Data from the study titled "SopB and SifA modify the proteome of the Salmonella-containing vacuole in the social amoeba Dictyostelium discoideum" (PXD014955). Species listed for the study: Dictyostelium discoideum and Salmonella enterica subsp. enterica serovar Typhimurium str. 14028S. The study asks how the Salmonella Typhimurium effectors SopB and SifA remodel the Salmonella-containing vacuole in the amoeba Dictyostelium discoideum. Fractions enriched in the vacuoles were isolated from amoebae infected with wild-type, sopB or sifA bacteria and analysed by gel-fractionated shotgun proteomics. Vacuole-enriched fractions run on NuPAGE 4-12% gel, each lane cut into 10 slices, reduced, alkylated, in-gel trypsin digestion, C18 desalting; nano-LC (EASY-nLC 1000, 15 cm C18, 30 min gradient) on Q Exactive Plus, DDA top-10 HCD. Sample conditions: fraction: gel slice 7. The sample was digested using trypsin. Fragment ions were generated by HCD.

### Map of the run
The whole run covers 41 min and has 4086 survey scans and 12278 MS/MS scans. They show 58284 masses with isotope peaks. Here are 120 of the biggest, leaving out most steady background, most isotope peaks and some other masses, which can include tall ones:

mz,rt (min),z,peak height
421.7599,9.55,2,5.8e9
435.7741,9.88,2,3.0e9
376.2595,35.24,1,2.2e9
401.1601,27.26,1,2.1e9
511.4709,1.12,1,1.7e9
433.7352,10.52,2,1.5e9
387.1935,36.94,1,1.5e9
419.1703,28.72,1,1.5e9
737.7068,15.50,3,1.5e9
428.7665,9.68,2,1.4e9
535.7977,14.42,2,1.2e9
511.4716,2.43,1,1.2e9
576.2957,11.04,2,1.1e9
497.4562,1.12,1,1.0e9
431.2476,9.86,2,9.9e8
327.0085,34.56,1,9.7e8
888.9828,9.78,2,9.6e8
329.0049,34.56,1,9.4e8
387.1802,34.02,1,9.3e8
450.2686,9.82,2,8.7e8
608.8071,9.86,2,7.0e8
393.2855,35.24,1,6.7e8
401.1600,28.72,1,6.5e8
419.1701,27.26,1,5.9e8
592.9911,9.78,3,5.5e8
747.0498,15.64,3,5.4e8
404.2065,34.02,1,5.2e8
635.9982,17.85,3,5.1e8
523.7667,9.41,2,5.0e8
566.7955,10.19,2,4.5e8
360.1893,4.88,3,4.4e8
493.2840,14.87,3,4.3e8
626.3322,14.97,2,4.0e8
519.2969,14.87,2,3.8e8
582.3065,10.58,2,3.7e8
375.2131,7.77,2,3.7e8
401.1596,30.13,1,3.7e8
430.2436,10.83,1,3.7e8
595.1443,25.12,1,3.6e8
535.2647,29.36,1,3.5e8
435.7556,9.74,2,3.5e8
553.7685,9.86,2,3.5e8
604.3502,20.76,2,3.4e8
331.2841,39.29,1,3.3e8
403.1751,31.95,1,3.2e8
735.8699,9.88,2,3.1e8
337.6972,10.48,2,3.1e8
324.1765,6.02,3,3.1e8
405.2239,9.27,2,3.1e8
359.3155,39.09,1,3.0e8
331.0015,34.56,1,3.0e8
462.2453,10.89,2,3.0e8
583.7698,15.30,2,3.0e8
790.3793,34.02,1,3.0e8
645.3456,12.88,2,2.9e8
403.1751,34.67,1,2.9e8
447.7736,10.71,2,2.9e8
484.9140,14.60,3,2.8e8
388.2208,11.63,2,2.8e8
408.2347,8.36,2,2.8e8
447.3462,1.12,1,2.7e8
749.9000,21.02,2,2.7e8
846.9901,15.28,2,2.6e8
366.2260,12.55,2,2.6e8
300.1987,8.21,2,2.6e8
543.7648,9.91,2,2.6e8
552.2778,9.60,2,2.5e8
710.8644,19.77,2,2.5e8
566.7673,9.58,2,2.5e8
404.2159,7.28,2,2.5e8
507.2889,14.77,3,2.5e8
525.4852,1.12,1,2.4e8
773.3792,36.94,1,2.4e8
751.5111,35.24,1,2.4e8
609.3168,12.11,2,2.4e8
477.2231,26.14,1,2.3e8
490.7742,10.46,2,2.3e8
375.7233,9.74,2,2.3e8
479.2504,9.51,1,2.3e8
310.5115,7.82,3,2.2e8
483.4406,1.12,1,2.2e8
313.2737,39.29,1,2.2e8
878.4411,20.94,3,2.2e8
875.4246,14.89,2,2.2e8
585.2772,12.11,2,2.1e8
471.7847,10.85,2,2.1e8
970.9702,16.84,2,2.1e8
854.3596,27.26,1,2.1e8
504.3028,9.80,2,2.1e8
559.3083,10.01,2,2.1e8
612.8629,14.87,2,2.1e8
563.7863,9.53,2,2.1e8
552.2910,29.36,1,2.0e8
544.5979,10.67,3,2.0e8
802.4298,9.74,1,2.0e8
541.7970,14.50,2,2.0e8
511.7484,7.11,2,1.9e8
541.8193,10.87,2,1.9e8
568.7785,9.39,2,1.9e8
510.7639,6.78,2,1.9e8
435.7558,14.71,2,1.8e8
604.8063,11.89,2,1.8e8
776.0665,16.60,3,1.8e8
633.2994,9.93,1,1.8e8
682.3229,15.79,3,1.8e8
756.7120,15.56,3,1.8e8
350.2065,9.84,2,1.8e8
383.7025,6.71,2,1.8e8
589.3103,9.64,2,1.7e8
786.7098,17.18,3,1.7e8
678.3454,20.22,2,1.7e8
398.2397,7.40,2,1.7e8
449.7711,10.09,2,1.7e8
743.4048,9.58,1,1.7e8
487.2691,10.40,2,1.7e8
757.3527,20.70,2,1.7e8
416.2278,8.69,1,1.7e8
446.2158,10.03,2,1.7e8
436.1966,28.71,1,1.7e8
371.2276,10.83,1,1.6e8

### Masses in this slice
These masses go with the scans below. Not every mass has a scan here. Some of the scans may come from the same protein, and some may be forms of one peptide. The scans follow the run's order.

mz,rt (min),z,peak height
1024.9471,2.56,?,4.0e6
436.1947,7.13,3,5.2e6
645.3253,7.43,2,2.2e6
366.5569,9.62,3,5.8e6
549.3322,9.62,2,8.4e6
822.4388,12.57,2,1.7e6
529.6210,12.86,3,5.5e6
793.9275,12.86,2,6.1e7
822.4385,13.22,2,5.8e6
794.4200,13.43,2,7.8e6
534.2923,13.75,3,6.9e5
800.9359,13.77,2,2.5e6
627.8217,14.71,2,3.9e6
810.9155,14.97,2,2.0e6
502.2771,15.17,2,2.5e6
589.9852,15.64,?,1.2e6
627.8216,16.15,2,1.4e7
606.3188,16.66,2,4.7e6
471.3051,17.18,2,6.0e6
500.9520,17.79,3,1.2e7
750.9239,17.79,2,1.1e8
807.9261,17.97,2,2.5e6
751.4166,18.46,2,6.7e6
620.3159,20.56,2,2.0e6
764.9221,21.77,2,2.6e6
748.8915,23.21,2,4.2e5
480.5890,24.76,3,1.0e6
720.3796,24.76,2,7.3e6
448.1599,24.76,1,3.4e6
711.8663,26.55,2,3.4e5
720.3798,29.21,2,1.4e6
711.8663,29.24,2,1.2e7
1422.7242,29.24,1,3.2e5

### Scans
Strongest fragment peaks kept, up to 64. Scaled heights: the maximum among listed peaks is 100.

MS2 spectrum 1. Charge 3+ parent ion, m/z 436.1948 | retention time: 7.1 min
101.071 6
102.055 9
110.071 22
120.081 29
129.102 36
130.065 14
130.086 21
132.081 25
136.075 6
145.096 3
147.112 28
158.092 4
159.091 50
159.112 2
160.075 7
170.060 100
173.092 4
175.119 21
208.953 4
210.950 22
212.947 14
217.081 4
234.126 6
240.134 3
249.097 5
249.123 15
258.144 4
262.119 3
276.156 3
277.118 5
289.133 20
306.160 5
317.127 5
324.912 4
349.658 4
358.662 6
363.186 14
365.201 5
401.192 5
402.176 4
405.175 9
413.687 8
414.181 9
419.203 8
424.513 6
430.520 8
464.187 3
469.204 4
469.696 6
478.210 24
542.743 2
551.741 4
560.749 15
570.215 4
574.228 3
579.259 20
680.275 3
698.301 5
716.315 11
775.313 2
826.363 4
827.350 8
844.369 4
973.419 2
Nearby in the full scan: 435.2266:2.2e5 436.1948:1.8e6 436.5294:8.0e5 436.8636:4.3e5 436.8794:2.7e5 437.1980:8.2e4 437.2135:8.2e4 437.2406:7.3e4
Peak annotations:
y1	147.112
y2	276.156
y3	363.186
y4	478.210
y5	579.259
y6	716.315
y6^2	358.662
y7	844.369
y8	973.419
y9^2	560.749
y1-18	129.102
y1-17	130.086
y2-18	258.144
y3-18^2	173.092
y6-18	698.301
y6-18^2	349.658
y7-18	826.363
y7-17	827.350
y7-18^2	413.687
y7-17^2	414.181
y9-18^2	551.741
b4-17	574.228
b7-17^2	464.187
a2	306.160
prec-17^3	430.520
int. TD	217.081
int. FE-28	249.123
int. FE	277.118
int. FEQ	405.175
imm(Q)	101.071
imm(E)	102.055
imm(H)	110.071
imm(F)	120.081
imm(W)	159.091
Plausible peptides: {"WFEQHTDSEK": 0.99}
Source protein: Enoyl-[acyl-carrier-protein] reductase, mitochondrial (mecr, Q54YT4)

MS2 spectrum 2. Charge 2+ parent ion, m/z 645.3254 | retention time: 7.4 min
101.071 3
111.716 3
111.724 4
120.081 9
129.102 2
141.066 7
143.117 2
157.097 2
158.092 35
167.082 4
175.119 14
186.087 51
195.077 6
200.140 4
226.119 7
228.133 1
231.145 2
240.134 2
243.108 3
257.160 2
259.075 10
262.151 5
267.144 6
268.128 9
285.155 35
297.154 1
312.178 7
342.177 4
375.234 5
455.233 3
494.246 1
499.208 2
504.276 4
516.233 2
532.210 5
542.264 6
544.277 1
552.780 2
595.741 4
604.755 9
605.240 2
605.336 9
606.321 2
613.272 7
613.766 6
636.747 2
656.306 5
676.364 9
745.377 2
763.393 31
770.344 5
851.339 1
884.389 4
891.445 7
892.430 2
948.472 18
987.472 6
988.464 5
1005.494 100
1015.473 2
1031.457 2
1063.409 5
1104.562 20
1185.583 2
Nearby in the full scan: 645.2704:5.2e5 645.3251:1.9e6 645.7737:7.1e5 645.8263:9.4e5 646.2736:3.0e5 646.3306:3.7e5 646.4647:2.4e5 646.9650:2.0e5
Peak annotations:
y1	175.119
y2	262.151
y3	375.234
y4	504.276
y6	676.364
y7	763.393
y8	891.445
y9	948.472
y10	1005.494
y11	1104.562
y11^2	552.780
b2	186.087
b3	285.155
b4	342.177
y7-18	745.377
y10-17	988.464
y10-18^2	494.246
y11-17^2	544.277
b3-18	267.144
b3-17	268.128
a2	158.092
a3	257.160
int. VG-28	129.102
int. VG	157.097
int. AVG	228.133
int. GGQ	243.108
imm(Q)	101.071
Plausible peptides: {"NAVGGQSATELSR": 0.99}
Source protein: Enoyl-[acyl-carrier-protein] reductase, mitochondrial (mecr, Q54YT4)

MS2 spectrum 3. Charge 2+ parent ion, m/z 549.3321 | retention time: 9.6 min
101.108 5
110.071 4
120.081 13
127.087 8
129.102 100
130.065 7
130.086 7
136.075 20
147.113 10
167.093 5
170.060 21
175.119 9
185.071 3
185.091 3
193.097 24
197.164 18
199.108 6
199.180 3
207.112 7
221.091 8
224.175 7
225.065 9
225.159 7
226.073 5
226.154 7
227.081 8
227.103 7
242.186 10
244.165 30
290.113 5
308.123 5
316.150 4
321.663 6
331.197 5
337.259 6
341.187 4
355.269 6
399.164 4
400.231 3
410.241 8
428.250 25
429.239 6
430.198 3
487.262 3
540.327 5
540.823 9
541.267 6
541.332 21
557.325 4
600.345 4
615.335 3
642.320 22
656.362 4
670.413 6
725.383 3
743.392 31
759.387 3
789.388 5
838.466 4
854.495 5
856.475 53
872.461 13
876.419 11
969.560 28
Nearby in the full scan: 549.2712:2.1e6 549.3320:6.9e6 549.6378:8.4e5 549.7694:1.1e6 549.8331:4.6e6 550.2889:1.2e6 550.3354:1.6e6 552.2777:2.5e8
Peak annotations:
y1	147.113
y2	244.165
y3	331.197
y4	428.250
y5	541.332
y6	656.362
y7	743.392
y8	856.475
y9	969.560
b2	242.186
b3	355.269
b5	557.325
b6	670.413
b8	854.495
y1-18	129.102
y1-17	130.086
y2-18	226.154
y4-18	410.241
y7-18	725.383
y8-18	838.466
b2-18	224.175
b2-17	225.159
b3-18	337.259
a1	101.108
prec-18^2	540.327
int. PS	185.091
int. ISD	316.150
Plausible peptides: {"KLISDLPSPK": 0.99}
Source protein: Enoyl-[acyl-carrier-protein] reductase, mitochondrial (mecr, Q54YT4)

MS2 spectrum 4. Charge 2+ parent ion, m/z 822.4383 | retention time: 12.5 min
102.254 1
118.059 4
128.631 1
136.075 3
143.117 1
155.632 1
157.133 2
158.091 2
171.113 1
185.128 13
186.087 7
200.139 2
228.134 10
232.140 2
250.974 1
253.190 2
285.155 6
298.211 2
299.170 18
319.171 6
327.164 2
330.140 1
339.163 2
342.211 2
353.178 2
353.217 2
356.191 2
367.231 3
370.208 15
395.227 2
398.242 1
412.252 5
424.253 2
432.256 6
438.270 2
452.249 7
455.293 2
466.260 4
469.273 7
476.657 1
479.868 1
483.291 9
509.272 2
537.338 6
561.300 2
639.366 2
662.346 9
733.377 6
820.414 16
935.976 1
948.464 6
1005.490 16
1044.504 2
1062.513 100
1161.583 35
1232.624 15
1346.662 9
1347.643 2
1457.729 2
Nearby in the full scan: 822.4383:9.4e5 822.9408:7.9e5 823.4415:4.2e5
Peak annotations: nothing assigned
Plausible peptides: no reliable match

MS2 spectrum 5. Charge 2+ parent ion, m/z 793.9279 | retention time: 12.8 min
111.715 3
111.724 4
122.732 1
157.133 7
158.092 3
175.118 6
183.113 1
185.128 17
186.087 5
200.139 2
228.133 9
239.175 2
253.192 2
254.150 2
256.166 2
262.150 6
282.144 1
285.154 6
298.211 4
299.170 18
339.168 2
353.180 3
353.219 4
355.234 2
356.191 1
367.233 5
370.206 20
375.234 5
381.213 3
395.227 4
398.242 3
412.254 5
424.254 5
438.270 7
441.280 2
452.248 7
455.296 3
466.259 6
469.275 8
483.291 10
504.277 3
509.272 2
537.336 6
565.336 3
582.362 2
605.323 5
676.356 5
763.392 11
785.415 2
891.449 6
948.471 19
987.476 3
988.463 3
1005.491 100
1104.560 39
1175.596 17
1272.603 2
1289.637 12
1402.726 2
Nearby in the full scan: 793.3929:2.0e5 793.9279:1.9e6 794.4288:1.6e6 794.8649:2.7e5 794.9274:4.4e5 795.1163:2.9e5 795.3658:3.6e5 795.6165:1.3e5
Relative to scan 2, this peptide measures about 297.21 Da heavier. Recurring here: that scan's y3, y4, y6, y7, y8, y9, y10 and y11. Moved by the same mass: that scan's b2 to 483.291 (b5 here), b3 to 582.362 (b6 here).
Peak annotations:
y1	175.118
y2	262.150
y3	375.234
y4	504.277
y5	605.323
y6	676.356
y7	763.392
y8	891.449
y9	948.471
y10	1005.491
y11	1104.560
y12	1175.596
y13	1289.637
y14	1402.726
b2	185.128
b3	298.211
b4	412.254
b5	483.291
b6	582.362
y1-17	158.092
y10-18	987.476
y10-17	988.463
y13-17	1272.603
b4-17	395.227
b6-17	565.336
a2	157.133
a5	455.296
prec-17^2	785.415
int. NA	186.087
int. LN-28	200.139
int. LN	228.133
int. NAV	285.154
int. ALN	299.170
int. ALNA	370.206
Plausible peptides: {"LALNAVGGQSATELSR": 0.99}
Source protein: Enoyl-[acyl-carrier-protein] reductase, mitochondrial (mecr, Q54YT4)

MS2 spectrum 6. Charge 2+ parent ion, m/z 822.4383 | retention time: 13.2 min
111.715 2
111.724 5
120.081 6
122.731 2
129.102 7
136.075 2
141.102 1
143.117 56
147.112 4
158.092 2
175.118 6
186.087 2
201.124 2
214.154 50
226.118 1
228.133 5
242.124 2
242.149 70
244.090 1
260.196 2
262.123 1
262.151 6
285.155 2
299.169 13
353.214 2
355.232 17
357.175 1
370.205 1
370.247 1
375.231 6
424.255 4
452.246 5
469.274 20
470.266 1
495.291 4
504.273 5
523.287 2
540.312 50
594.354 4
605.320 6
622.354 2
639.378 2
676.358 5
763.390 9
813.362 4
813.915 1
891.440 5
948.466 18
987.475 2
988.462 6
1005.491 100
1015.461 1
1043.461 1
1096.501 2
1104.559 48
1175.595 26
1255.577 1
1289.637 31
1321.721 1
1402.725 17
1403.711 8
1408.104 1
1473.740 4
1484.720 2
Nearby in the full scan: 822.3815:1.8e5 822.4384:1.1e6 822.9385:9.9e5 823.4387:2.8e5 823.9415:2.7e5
Against scan 5, the neutral mass is about 57.02 Da heavier. Recurring here: scan 5's y7, y8, y9, y10, y11, y12, y13 and y14. Shifted by that mass: scan 5's b2 to 242.149, b3 to 355.232, b4 to 469.274, b5 to 540.312, b6 to 639.378.
Peak annotations:
y1	175.118
y2	262.151
y3	375.231
y4	504.273
y5	605.320
y6	676.358
y7	763.390
y8	891.440
y9	948.466
y10	1005.491
y11	1104.559
y12	1175.595
y13	1289.637
y14	1402.725
b2	242.149
b3	355.232
b4	469.274
b5	540.312
b6	639.378
y1-17	158.092
y10-18	987.475
y10-17	988.462
b4-17	452.246
b5-17	523.287
b6-17	622.354
a1	143.117
a2	214.154
prec-17^2	813.915
int. NA	186.087
int. LS	201.124
int. LN	228.133
int. NAV	285.155
int. ALN	299.169
int. ALNA	370.205
Plausible peptides: {"(cam)-LALNAVGGQSATELSR": 0.65}
Source protein: Enoyl-[acyl-carrier-protein] reductase, mitochondrial (mecr, Q54YT4), if the peptide is right

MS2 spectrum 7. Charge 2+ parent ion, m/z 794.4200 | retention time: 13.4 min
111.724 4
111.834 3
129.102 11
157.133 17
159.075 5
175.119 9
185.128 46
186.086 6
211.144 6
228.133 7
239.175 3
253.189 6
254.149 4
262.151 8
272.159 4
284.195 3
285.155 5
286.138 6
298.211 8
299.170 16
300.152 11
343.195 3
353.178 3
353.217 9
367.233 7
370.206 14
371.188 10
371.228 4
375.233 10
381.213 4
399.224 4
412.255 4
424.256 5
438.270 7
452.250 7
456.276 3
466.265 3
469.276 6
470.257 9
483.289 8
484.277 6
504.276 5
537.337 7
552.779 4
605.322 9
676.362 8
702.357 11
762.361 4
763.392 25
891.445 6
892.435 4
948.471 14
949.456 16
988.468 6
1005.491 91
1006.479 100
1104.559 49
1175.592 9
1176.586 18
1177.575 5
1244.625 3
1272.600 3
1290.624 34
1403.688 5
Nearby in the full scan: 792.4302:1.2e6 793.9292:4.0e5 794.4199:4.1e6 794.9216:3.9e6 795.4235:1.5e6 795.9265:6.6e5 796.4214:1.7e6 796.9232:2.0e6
Compared with scan 5, this peptide measures about 0.98 Da heavier. Recurring here: that scan's y5, y6, y7, y8, y9, y10, y11 and y12. Moved by the same mass: scan 5's b5 to 484.277, y13 to 1290.624.
Peak annotations:
y1	175.119
y2	262.151
y3	375.233
y4	504.276
y5	605.322
y6	676.362
y7	763.392
y8	891.445
y9	948.471
y10	1005.491
y11	1104.559
y11^2	552.779
y12	1175.592
y13	1290.624
y14^2	702.357
b2	185.128
b3	298.211
b5	484.277
y10-17	988.468
b5-18	466.265
a2	157.133
a5	456.276
int. SA	159.075
int. GQ	186.086
int. AVG	228.133
int. AVGG	285.155
int. N(deam)AV	286.138
int. ALN(deam)	300.152
int. ALN(deam)A	371.188
int. LN(deam)AV	399.224
Plausible peptides: {"LALN(deam)AVGGQSATELSR": 0.50, "LALNAVGGQ(deam)SATELSR": 0.05}
Same sequence; the site is what is uncertain.
Source protein: Enoyl-[acyl-carrier-protein] reductase, mitochondrial (mecr, Q54YT4), if the peptide is right

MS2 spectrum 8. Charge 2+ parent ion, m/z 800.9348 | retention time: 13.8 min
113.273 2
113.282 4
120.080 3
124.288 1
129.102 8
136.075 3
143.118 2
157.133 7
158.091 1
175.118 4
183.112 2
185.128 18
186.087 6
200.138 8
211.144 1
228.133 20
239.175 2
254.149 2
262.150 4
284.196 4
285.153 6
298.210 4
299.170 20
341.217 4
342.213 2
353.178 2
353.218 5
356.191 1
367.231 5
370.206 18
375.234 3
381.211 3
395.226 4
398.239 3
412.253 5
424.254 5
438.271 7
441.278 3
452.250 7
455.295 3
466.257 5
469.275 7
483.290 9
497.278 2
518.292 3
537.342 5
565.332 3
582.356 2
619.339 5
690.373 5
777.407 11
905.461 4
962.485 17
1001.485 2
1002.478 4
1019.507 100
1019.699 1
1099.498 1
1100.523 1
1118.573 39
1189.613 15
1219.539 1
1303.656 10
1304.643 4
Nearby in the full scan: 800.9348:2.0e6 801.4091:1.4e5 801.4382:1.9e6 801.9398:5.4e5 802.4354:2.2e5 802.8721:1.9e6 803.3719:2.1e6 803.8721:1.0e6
Compared with scan 5, the neutral mass is about 14.01 Da heavier. Recurring here: scan 5's b2, b3, b4, b5, b6, y1, y2 and y3. Shifted by that mass: that scan's y4 to 518.292, y5 to 619.339, y6 to 690.373, y7 to 777.407, y8 to 905.461.
Peak annotations:
y1	175.118
y2	262.150
y3	375.234
y4	518.292
y5	619.339
y6	690.373
y7	777.407
y8	905.461
y9	962.485
y10	1019.507
y11	1118.573
y12	1189.613
y13	1303.656
b2	185.128
b3	298.210
b4	412.253
b5	483.290
b6	582.356
y1-17	158.091
y10-17	1002.478
b4-17	395.226
b6-17	565.332
a2	157.133
a5	455.295
int. NA	186.087
int. LN-28	200.138
int. LN	228.133
int. NAV	285.153
int. ALN	299.170
int. ALNA	370.206
int. LNAV	398.239
Plausible peptides: {"LALNAVGGQSATE(me)LSR": 0.90}
Source protein: Enoyl-[acyl-carrier-protein] reductase, mitochondrial (mecr, Q54YT4)

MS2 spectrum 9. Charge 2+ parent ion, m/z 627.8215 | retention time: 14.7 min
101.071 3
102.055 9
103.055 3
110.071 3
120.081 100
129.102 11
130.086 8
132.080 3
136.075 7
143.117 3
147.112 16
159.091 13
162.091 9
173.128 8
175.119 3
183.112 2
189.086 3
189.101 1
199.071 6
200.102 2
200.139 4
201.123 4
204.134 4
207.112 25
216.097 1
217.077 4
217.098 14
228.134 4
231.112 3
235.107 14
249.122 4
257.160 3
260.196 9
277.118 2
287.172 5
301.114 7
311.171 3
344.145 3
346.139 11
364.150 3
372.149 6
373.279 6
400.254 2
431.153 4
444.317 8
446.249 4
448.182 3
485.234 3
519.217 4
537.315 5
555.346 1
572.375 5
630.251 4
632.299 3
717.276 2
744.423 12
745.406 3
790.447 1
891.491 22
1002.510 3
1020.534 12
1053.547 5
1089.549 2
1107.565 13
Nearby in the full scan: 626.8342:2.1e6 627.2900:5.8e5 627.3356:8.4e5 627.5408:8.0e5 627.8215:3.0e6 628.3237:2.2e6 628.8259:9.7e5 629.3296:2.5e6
Peak annotations:
y1	147.112
y2	260.196
y3	373.279
y4	444.317
y5	572.375
y6	744.423
y7	891.491
y7^2	446.249
y8	1020.534
y9	1107.565
b2	235.107
b3	364.150
y1-18	129.102
y1-17	130.086
y5-17	555.346
y9-18	1089.549
b2-18	217.098
b3-18	346.139
a2	207.112
int. QA	200.102
int. EF-28	249.122
int. EF	277.118
int. D(cam)Q	301.114
int. D(cam)QA	372.149
int. FD(cam)Q	448.182
int. D(cam)QAL	485.234
int. FD(cam)QA	519.217
imm(Q)	101.071
imm(E)	102.055
imm(F)	120.081
Plausible peptides: {"FSEFD(cam)QALLK": 0.90}
Source protein: Enoyl-[acyl-carrier-protein] reductase, mitochondrial (mecr, Q54YT4)

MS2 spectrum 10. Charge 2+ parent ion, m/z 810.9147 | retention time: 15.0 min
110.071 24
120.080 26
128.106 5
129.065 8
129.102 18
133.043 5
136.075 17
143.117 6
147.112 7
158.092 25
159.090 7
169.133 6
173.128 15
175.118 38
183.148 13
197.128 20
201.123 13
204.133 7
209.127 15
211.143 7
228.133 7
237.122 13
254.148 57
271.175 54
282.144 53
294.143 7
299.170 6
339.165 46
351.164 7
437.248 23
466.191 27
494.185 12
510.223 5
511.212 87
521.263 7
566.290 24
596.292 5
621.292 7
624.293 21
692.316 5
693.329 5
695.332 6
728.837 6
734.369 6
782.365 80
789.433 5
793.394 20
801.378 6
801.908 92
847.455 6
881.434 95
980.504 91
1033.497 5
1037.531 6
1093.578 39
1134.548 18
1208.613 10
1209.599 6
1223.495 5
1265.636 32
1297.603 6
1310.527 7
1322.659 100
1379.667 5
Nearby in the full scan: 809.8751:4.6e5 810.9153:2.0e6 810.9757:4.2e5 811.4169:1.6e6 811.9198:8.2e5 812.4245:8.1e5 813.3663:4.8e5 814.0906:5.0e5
Peak annotations:
y1	175.118
y3	437.248
y4	566.290
y5	695.332
y6	782.365
y7	881.434
y8	980.504
y9	1093.578
y10	1265.636
y11	1322.659
y12	1379.667
b3	299.170
y1-17	158.092
b3-17	282.144
b4-17	339.165
b5-18	510.223
b5-17	511.212
b6-17	624.293
b10-18	1037.531
a3	271.175
prec-18^2	801.908
int. LGG	228.133
imm(Y)	136.075
Plausible peptides: {"QLGGD(cam)IVVSEEYVR": 0.65}
Source protein: Enoyl-[acyl-carrier-protein] reductase, mitochondrial (mecr, Q54YT4), if the peptide is right

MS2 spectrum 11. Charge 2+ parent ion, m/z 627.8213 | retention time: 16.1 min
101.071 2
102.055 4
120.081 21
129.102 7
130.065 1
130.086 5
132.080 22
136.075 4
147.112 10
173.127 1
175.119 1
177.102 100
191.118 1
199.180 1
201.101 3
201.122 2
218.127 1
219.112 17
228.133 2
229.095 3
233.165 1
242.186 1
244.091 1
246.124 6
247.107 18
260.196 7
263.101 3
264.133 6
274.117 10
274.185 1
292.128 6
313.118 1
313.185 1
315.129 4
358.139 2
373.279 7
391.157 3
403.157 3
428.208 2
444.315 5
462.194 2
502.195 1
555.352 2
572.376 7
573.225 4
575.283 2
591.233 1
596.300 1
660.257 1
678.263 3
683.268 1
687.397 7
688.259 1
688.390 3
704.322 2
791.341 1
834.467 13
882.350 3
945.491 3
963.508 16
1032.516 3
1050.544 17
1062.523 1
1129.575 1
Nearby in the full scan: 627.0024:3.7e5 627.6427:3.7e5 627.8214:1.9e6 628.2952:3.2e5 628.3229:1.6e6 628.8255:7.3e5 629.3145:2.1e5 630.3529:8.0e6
Same precursor as scan 9. A modification may sit on another residue here, which would move the fragments between the two sites. Shared peaks include scan 9's y1, y2, y3, y4 and y5.
Peak annotations:
y1	147.112
y2	260.196
y3	373.279
y4	444.315
y5	572.376
y6	687.397
y7	834.467
y8	963.508
y9	1050.544
b2	292.128
b5	683.268
b7	882.350
y1-18	129.102
y1-17	130.086
y2-18	242.186
y5-17	555.352
y8-18	945.491
b2-18	274.117
b3-18	403.157
a1	177.102
a2	264.133
int. DQ	244.091
int. FD	263.101
int. QAL	313.185
int. DQA	315.129
int. FDQ	391.157
int. FDQA	462.194
imm(Q)	101.071
imm(E)	102.055
imm(F)	120.081
Plausible peptides: {"(cam)-FSEFDQALLK": 0.80}
Source protein: Enoyl-[acyl-carrier-protein] reductase, mitochondrial (mecr, Q54YT4), if the peptide is right

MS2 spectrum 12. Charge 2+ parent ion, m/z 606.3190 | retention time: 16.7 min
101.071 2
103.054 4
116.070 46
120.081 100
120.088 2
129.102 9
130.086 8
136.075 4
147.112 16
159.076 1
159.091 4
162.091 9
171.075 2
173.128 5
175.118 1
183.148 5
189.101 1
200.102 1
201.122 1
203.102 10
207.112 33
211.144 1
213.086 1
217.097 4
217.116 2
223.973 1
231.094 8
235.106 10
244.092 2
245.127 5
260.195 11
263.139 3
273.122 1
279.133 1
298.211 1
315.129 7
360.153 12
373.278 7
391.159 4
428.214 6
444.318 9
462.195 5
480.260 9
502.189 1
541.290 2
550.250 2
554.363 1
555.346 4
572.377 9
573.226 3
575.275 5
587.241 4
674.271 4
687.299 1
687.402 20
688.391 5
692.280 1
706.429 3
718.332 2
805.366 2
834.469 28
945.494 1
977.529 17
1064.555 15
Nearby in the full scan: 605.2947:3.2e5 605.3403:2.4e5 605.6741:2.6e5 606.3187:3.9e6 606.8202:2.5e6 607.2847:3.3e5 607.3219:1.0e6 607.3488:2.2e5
Compared with scan 9, this peptide measures about 43.01 Da lighter. The peaks in common include that scan's b2, y1, y2, y3, y4 and y5. Shifted by that mass: that scan's y8 to 977.529, y9 to 1064.555.
Peak annotations:
y1	147.112
y2	260.195
y3	373.278
y4	444.318
y5	572.377
y6	687.402
y7	834.469
y8	977.529
y9	1064.555
b2	235.106
y1-18	129.102
y1-17	130.086
y5-17	555.346
y8-18^2	480.260
b2-18	217.097
b3-18	360.153
a2	207.112
int. QA	200.102
int. DQ	244.092
int. ALL	298.211
int. DQA	315.129
int. FDQ	391.159
int. DQAL	428.214
int. FDQA	462.195
imm(Q)	101.071
imm(F)	120.081
Plausible peptides: {"FSE(me)FDQALLK": 0.90}
Source protein: Enoyl-[acyl-carrier-protein] reductase, mitochondrial (mecr, Q54YT4)

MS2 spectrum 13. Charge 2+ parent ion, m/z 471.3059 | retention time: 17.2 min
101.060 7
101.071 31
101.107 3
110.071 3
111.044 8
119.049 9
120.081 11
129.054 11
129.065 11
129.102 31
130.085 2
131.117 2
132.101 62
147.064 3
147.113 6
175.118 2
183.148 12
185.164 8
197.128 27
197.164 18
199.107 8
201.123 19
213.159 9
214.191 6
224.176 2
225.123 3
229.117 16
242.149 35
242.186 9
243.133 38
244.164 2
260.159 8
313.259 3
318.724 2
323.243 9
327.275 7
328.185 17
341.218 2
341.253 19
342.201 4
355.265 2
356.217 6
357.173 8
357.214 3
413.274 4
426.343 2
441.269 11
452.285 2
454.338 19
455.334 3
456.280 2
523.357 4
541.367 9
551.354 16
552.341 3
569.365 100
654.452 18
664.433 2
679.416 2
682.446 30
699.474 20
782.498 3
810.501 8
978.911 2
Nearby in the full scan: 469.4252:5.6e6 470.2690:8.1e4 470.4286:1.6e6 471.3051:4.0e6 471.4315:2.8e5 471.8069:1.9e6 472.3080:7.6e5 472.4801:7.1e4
Peak annotations:
y1	132.101
y2	260.159
b2	242.186
b3	341.253
b4	454.338
b5	569.365
b6	682.446
b7	810.501
y2-18	242.149
y2-17	243.133
y3-17	356.217
b2-18	224.176
b3-18	323.243
b5-18	551.354
b5-17	552.341
b6-18	664.433
a1	101.107
a2	214.191
a3	313.259
a4	426.343
a5	541.367
a6	654.452
int. IV-28	185.164
int. LD-28	201.123
int. IV	213.159
int. LD	229.117
int. VLD	328.185
int. LDL	342.201
int. DLQ	357.173
int. IVLD	441.269
imm(Q)	101.071
Plausible peptides: {"KIVLDLQL": 0.95}
Source protein: Enoyl-[acyl-carrier-protein] reductase, mitochondrial (mecr, Q54YT4)

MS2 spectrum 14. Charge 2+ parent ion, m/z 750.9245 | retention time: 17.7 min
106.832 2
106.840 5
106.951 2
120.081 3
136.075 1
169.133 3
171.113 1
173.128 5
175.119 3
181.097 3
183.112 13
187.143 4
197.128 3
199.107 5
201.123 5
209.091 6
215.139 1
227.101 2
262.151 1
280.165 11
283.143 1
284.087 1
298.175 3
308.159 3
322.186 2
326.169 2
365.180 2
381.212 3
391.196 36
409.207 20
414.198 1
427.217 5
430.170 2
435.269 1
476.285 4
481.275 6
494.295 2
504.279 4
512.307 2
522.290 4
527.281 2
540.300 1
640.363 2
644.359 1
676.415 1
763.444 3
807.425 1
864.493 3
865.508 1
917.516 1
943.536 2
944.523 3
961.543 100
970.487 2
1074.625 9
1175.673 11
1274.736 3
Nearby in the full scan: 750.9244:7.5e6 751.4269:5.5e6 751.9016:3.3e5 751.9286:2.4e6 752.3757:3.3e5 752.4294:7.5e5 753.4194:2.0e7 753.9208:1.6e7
Peak annotations:
y1	175.119
y2	322.186
y3	435.269
y5	676.415
y6	763.444
y7	864.493
y8	961.543
y8^2	481.275
y9	1074.625
y10	1175.673
y11	1274.736
b2	227.101
b3	326.169
b4	427.217
b5	540.300
y8-18	943.536
y8-17	944.523
b2-18	209.091
b3-18	308.159
b4-18	409.207
b5-18	522.290
b8-18	807.425
a2	199.107
a3	298.175
a5	512.307
int. PV-28	169.133
int. VT-28	173.128
int. VT-18	183.112
int. TI-28	187.143
int. PV	197.128
int. VT	201.123
int. TI	215.139
int. PTSQ	414.198
int. PTSQL	527.281
int. PTSQLI	640.363
imm(F)	120.081
Plausible peptides: {"EPVTIPTSQLIFR": 0.99}
Source protein: Enoyl-[acyl-carrier-protein] reductase, mitochondrial (mecr, Q54YT4)

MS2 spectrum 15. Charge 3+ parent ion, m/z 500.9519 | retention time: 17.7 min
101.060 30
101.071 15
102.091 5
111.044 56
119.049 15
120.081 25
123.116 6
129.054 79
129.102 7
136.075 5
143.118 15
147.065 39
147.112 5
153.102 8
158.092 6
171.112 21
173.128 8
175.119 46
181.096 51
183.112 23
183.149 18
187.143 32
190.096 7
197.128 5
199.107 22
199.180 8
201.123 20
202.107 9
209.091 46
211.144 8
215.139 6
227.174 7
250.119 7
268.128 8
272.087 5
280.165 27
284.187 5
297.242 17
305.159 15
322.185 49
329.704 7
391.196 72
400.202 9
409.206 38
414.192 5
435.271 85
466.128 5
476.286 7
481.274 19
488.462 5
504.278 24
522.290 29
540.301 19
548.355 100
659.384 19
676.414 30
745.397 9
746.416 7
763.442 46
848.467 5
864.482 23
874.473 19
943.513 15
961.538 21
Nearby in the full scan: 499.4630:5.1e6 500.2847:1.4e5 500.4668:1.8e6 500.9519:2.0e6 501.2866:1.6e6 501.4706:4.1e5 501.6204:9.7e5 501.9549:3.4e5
The same neutral mass as scan 14, at another charge and at about the same time. Shared peaks include scan 14's y1, y2, y3, y5, y6, y7, y8 and y8^2.
Peak annotations:
y1	175.119
y2	322.185
y3	435.271
y4	548.355
y5	676.414
y6	763.442
y7	864.482
y8	961.538
y8^2	481.274
b5	540.301
y1-17	158.092
y2-17	305.159
y5-17	659.384
y6-17	746.416
b2-18	209.091
b4-18	409.206
b5-18	522.290
a2	199.107
int. VT-28	173.128
int. VT-18	183.112
int. IP-28	183.149
int. TI-28	187.143
int. PV	197.128
int. LI-28	199.180
int. VT	201.123
int. IP	211.144
int. TI	215.139
int. LI	227.174
imm(Q)	101.071
imm(F)	120.081
Plausible peptides: {"EPVTIPTSQLIFR": 0.99}
Source protein: Enoyl-[acyl-carrier-protein] reductase, mitochondrial (mecr, Q54YT4)

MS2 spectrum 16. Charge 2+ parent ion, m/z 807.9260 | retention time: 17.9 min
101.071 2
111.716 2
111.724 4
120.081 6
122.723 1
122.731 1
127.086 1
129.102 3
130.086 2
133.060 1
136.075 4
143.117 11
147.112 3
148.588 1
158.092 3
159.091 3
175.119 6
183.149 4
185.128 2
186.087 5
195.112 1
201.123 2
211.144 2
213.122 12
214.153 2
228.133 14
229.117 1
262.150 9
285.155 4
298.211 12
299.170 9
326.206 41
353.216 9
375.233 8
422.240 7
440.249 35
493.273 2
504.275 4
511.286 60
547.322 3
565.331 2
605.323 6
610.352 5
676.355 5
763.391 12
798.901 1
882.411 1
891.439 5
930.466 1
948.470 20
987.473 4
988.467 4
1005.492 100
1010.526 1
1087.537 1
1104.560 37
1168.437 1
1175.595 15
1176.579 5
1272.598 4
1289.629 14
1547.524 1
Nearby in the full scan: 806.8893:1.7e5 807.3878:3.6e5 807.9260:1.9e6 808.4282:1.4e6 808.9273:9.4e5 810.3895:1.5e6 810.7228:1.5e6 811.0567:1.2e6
Relative to scan 5, the neutral mass is about 28.00 Da heavier. Shared peaks include scan 5's y5, y6, y7, y9, y10, y11, y12 and y13. Moved by the same mass: scan 5's b2 to 213.122, b3 to 326.206, b4 to 440.249, b5 to 511.286, b6 to 610.352.
Peak annotations:
y1	175.119
y2	262.150
y3	375.233
y4	504.275
y5	605.323
y6	676.355
y7	763.391
y9	948.470
y10	1005.492
y11	1104.560
y12	1175.595
y13	1289.629
b2	213.122
b3	326.206
b4	440.249
b5	511.286
b6	610.352
b11	1010.526
y1-17	158.092
y9-18	930.466
y10-18	987.473
y10-17	988.467
y11-17	1087.537
b2-18	195.112
b4-18	422.240
b5-18	493.273
a2	185.128
a3	298.211
int. NA	186.087
int. LS	201.123
int. LN	228.133
int. NAV	285.155
int. ALN	299.170
imm(Q)	101.071
Plausible peptides: {"(fo)-LALNAVGGQSATELSR": 0.90}
Source protein: Enoyl-[acyl-carrier-protein] reductase, mitochondrial (mecr, Q54YT4)

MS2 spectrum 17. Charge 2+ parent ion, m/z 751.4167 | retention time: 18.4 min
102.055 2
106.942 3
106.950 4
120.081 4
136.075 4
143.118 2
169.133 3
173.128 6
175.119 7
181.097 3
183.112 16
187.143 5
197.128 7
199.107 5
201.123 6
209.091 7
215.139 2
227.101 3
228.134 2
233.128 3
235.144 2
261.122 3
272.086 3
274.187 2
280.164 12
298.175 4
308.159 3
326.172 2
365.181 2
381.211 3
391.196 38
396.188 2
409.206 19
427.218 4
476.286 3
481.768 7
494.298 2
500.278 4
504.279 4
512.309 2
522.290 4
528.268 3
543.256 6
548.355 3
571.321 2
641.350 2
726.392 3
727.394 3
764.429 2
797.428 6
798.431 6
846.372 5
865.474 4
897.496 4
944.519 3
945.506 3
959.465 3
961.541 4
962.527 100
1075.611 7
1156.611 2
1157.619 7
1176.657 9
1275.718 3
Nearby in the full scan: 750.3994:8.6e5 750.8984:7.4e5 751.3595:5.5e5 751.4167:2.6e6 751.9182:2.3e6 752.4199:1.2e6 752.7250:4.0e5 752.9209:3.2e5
Relative to scan 14, this peptide measures about 0.98 Da heavier. Shared peaks include scan 14's b2, b3, b4 and y1. Moved by the same mass, divided by the ion's charge: that scan's y6 to 764.429, y7 to 865.474, y8 to 962.527, y8^2 to 481.768, y9 to 1075.611.
Peak annotations:
y1	175.119
y4	548.355
y6	764.429
y7	865.474
y8	962.527
y8^2	481.768
y9	1075.611
y10	1176.657
y11	1275.718
b2	227.101
b3	326.172
b4	427.218
y8-18	944.519
y8-17	945.506
b2-18	209.091
b3-18	308.159
b4-18	409.206
b5-18	522.290
a1	102.055
a2	199.107
a3	298.175
int. PV-28	169.133
int. VT-28	173.128
int. VT-18	183.112
int. TI-28	187.143
int. PV	197.128
int. VT	201.123
int. TI	215.139
int. PTSQ(deam)L	528.268
int. PTSQ(deam)LI	641.350
imm(F)	120.081
Plausible peptides: {"EPVTIPTSQ(deam)LIFR": 0.98}
Source protein: Enoyl-[acyl-carrier-protein] reductase, mitochondrial (mecr, Q54YT4)

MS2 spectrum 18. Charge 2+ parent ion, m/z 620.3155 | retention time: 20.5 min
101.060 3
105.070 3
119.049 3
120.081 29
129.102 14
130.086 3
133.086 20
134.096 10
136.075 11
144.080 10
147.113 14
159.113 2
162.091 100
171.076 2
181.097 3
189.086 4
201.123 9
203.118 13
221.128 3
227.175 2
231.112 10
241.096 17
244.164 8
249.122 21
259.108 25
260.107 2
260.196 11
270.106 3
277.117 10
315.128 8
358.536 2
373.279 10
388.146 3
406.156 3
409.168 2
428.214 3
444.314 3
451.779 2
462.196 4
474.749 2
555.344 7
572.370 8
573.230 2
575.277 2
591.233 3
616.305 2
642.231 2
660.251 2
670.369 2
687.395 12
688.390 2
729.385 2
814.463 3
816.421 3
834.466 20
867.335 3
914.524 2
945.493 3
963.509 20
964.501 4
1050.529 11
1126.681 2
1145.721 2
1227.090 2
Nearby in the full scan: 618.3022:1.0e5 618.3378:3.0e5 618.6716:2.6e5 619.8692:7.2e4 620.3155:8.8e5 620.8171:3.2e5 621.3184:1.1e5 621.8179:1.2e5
Compared with scan 9, the neutral mass is about 15.01 Da lighter. The peaks in common include scan 9's y1, y2, y3, y4 and y5.
Peak annotations:
y1	147.113
y2	260.196
y3	373.279
y4	444.314
y5	572.370
y6	687.395
y7	834.466
y8	963.509
y9	1050.529
b2	277.117
b3	406.156
b7	867.335
y1-18	129.102
y1-17	130.086
y5-17	555.344
y6-17	670.369
y8-18	945.493
b2-18	259.108
b3-18	388.146
a1	162.091
a2	249.122
int. LL	227.175
int. DQA	315.128
int. DQAL	428.214
int. FDQA	462.196
imm(F)	120.081
Plausible peptides: {"(ac)-FSEFDQALLK": 0.85}
Source protein: Enoyl-[acyl-carrier-protein] reductase, mitochondrial (mecr, Q54YT4)

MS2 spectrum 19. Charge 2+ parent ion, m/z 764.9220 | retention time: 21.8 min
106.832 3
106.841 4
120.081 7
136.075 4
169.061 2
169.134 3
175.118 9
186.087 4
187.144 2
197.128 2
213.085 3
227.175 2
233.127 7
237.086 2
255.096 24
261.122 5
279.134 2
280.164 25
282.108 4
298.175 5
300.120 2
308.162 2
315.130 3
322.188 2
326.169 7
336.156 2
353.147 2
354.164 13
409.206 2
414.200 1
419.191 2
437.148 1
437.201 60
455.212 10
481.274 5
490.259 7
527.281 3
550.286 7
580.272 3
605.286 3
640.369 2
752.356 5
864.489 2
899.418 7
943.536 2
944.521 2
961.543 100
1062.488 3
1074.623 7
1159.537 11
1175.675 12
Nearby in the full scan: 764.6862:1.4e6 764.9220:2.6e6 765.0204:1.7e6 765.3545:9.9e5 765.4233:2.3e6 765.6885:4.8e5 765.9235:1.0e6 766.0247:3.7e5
Compared with scan 14, this peptide measures about 28.00 Da heavier. The peaks in common include scan 14's y1, y2, y7, y8, y8^2, y9 and y10. Moved by the same mass: scan 14's b2 to 255.096, b3 to 354.164, b4 to 455.212.
Peak annotations:
y1	175.118
y2	322.188
y7	864.489
y8	961.543
y8^2	481.274
y9	1074.623
y10	1175.675
b2	255.096
b3	354.164
b4	455.212
y8-18	943.536
y8-17	944.521
b2-18	237.086
b3-18	336.156
b4-18	437.201
b5-18	550.286
a3	326.169
int. PV-28	169.134
int. PV	197.128
int. LI	227.175
int. PVT-18	280.164
int. PVT	298.175
int. PTSQ	414.200
int. PTSQL	527.281
imm(F)	120.081
Plausible peptides: {"(fo)-EPVTIPTSQLIFR": 0.85}
Source protein: Enoyl-[acyl-carrier-protein] reductase, mitochondrial (mecr, Q54YT4)

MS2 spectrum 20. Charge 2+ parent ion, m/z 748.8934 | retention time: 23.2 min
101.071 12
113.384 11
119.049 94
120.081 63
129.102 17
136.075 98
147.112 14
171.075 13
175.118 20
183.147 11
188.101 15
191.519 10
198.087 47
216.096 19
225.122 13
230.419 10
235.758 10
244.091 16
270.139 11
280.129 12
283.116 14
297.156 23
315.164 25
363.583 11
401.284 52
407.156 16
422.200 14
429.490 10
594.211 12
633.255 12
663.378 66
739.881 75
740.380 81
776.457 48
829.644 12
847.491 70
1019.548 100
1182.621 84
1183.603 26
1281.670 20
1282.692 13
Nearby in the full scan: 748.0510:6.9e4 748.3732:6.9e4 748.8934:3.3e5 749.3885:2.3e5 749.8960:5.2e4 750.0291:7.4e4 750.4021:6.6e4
Peak annotations:
y1	175.118
y3	401.284
y5	663.378
y6	776.457
y7	847.491
y8	1019.548
y9	1182.621
y10	1281.670
b2	216.096
b3	315.164
b2-18	198.087
b3-18	297.156
b5-17	633.255
a1	101.071
a2	188.101
prec-18^2	739.881
prec-17^2	740.380
int. D(cam)A	244.091
int. YD(cam)A	407.156
imm(F)	120.081
imm(Y)	136.075
Plausible peptides: {"QSVYD(cam)AIFDLIR": 0.90}
Source protein: Enoyl-[acyl-carrier-protein] reductase, mitochondrial (mecr, Q54YT4)

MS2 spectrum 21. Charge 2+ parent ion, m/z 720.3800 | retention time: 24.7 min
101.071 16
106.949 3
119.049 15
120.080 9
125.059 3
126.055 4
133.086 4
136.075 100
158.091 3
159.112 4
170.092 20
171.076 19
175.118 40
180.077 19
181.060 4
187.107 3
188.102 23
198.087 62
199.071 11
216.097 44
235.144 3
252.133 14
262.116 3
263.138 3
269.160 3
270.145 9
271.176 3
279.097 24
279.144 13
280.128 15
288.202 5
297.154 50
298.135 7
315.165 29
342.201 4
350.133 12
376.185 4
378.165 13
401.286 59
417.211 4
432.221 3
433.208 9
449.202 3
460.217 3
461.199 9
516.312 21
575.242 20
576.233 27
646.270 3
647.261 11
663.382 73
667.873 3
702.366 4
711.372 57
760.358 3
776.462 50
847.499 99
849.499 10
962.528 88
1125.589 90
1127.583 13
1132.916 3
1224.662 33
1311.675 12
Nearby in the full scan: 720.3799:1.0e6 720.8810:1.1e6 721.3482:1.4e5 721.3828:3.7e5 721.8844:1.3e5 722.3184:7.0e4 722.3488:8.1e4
Against scan 20, this peptide measures about 57.03 Da lighter. The peaks in common include that scan's b2, b3, y1, y3, y5, y6 and y7. Moved by the same mass: scan 20's y8 to 962.528, y9 to 1125.589, y10 to 1224.662.
Peak annotations:
y1	175.118
y2	288.202
y3	401.286
y4	516.312
y5	663.382
y6	776.462
y7	847.499
y8	962.528
y9	1125.589
y10	1224.662
b2	216.097
b3	315.165
y1-17	158.091
y2-17	271.176
b2-18	198.087
b2-17	199.071
b3-18	297.154
b3-17	298.135
b4-18	460.217
b4-17	461.199
b5-18	575.242
b5-17	576.233
b6-17	647.261
a1	101.071
a2	188.102
prec-18^2	711.372
int. SV-28	159.112
int. SV	187.107
int. VY-28	235.144
int. VY	263.138
int. YD	279.097
int. DLI	342.201
int. YDA	350.133
int. IFD	376.185
int. VYD	378.165
int. VYDA	449.202
imm(F)	120.080
imm(Y)	136.075
Plausible peptides: {"QSVYDAIFDLIR": 0.99}
Source protein: Enoyl-[acyl-carrier-protein] reductase, mitochondrial (mecr, Q54YT4)

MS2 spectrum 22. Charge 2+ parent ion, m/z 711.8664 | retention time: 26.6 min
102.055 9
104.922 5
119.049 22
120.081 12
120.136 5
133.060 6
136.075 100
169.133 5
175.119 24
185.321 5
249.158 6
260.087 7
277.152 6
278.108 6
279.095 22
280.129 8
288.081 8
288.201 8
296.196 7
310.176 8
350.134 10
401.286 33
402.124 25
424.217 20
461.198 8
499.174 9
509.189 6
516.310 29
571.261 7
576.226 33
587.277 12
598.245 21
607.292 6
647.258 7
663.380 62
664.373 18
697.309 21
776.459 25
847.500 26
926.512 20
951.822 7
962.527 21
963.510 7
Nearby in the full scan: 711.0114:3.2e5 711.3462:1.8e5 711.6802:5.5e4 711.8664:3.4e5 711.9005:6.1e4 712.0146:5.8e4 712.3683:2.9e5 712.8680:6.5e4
Relative to scan 21, the neutral mass is about 17.03 Da lighter. The peaks in common include scan 21's y1, y2, y3, y4, y5, y6, y7 and y8.
Peak annotations:
y1	175.119
y2	288.201
y3	401.286
y4	516.310
y5	663.380
y6	776.459
y7	847.500
y8	962.527
b4	461.198
b5	576.226
b6	647.258
b3-18	280.129
int. YD	279.095
int. YDA	350.134
imm(F)	120.081
imm(Y)	136.075
Plausible peptides: {"(pyro)-QSVYDAIFDLIR": 0.99}
Source protein: Enoyl-[acyl-carrier-protein] reductase, mitochondrial (mecr, Q54YT4)

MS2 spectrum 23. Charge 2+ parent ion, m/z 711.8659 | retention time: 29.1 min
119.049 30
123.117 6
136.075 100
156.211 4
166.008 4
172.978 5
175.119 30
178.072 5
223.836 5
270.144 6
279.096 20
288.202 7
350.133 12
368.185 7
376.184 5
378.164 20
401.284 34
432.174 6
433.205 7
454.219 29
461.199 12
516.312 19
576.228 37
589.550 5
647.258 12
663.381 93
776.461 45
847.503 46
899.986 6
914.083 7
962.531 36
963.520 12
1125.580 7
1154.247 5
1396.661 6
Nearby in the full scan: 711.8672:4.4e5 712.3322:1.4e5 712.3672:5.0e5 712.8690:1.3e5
Same precursor as scan 22, but 3 min later. Recurring here: that scan's y1, y2, y3, y4, y5, y6, y7 and y8.
Peak annotations:
y1	175.119
y2	288.202
y3	401.284
y4	516.312
y5	663.381
y6	776.461
y7	847.503
y8	962.531
y9	1125.580
b4	461.199
b5	576.228
b6	647.258
a3	270.144
a4	433.205
int. YD	279.096
int. YDA	350.133
int. IFD	376.184
int. VYD	378.164
imm(Y)	136.075
Plausible peptides: {"(pyro)-QSVYDAIFDLIR": 0.99}
Source protein: Enoyl-[acyl-carrier-protein] reductase, mitochondrial (mecr, Q54YT4)

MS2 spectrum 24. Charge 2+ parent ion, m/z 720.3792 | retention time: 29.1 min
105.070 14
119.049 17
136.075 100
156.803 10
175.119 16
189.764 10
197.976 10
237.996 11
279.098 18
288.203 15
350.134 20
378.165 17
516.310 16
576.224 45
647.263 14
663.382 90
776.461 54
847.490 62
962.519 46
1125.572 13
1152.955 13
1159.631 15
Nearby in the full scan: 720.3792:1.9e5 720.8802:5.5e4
The same precursor as scan 21, but 4 min later. Shared peaks include that scan's y1, y2, y4, y5, y6, y7, y8 and y9.
Peak annotations:
y1	175.119
y2	288.203
y4	516.310
y5	663.382
y6	776.461
y7	847.490
y8	962.519
y9	1125.572
b5-17	576.224
b6-17	647.263
int. YD	279.098
int. YDA	350.134
int. VYD	378.165
imm(Y)	136.075
Plausible peptides: {"QSVYDAIFDLIR": 0.99}
Source protein: Enoyl-[acyl-carrier-protein] reductase, mitochondrial (mecr, Q54YT4)

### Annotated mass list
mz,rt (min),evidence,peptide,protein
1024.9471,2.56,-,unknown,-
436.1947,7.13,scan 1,WFEQHTDSEK,mecr
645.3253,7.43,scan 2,NAVGGQSATELSR,mecr
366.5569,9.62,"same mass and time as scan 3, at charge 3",KLISDLPSPK,mecr
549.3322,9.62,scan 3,KLISDLPSPK,mecr
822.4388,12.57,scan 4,unknown,-
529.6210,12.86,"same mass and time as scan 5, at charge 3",LALNAVGGQSATELSR,mecr
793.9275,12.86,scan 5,LALNAVGGQSATELSR,mecr
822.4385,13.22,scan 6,(cam)-LALNAVGGQSATELSR (uncertain),"mecr, if the peptide is right"
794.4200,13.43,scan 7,LALN(deam)AVGGQSATELSR (uncertain),"mecr, if the peptide is right"
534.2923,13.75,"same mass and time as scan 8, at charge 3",LALNAVGGQSATE(me)LSR,mecr
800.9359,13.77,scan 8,LALNAVGGQSATE(me)LSR,mecr
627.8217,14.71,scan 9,FSEFD(cam)QALLK,mecr
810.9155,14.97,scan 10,QLGGD(cam)IVVSEEYVR (uncertain),"mecr, if the peptide is right"
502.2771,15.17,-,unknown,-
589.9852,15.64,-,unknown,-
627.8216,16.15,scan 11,(cam)-FSEFDQALLK (uncertain),"mecr, if the peptide is right"
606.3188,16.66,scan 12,FSE(me)FDQALLK,mecr
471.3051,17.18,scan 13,KIVLDLQL,mecr
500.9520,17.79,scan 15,EPVTIPTSQLIFR,mecr
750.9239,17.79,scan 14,EPVTIPTSQLIFR,mecr
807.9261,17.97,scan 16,(fo)-LALNAVGGQSATELSR,mecr
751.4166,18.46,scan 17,EPVTIPTSQ(deam)LIFR,mecr
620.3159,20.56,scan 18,(ac)-FSEFDQALLK,mecr
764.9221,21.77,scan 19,(fo)-EPVTIPTSQLIFR,mecr
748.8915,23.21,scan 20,QSVYD(cam)AIFDLIR,mecr
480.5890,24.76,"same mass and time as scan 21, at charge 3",QSVYDAIFDLIR,mecr
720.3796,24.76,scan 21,QSVYDAIFDLIR,mecr
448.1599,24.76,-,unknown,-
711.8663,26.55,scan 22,(pyro)-QSVYDAIFDLIR,mecr
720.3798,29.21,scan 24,QSVYDAIFDLIR,mecr
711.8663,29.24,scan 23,(pyro)-QSVYDAIFDLIR,mecr
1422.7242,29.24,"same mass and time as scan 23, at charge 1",(pyro)-QSVYDAIFDLIR,mecr

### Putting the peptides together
- Scans 1, 2, 3, 5, 8, 9, 12, 13, 14, 15, 16, 17, 18, 19, 20, 21, 22, 23 and 24: 8 peptides of Enoyl-[acyl-carrier-protein] reductase, mitochondrial (mecr, Q54YT4). These scans cover residues 225-250, 267-279, 291-312, 325-334 and 343-350 of its 350 residues. Scans 6, 7, 10 and 11 may belong here too.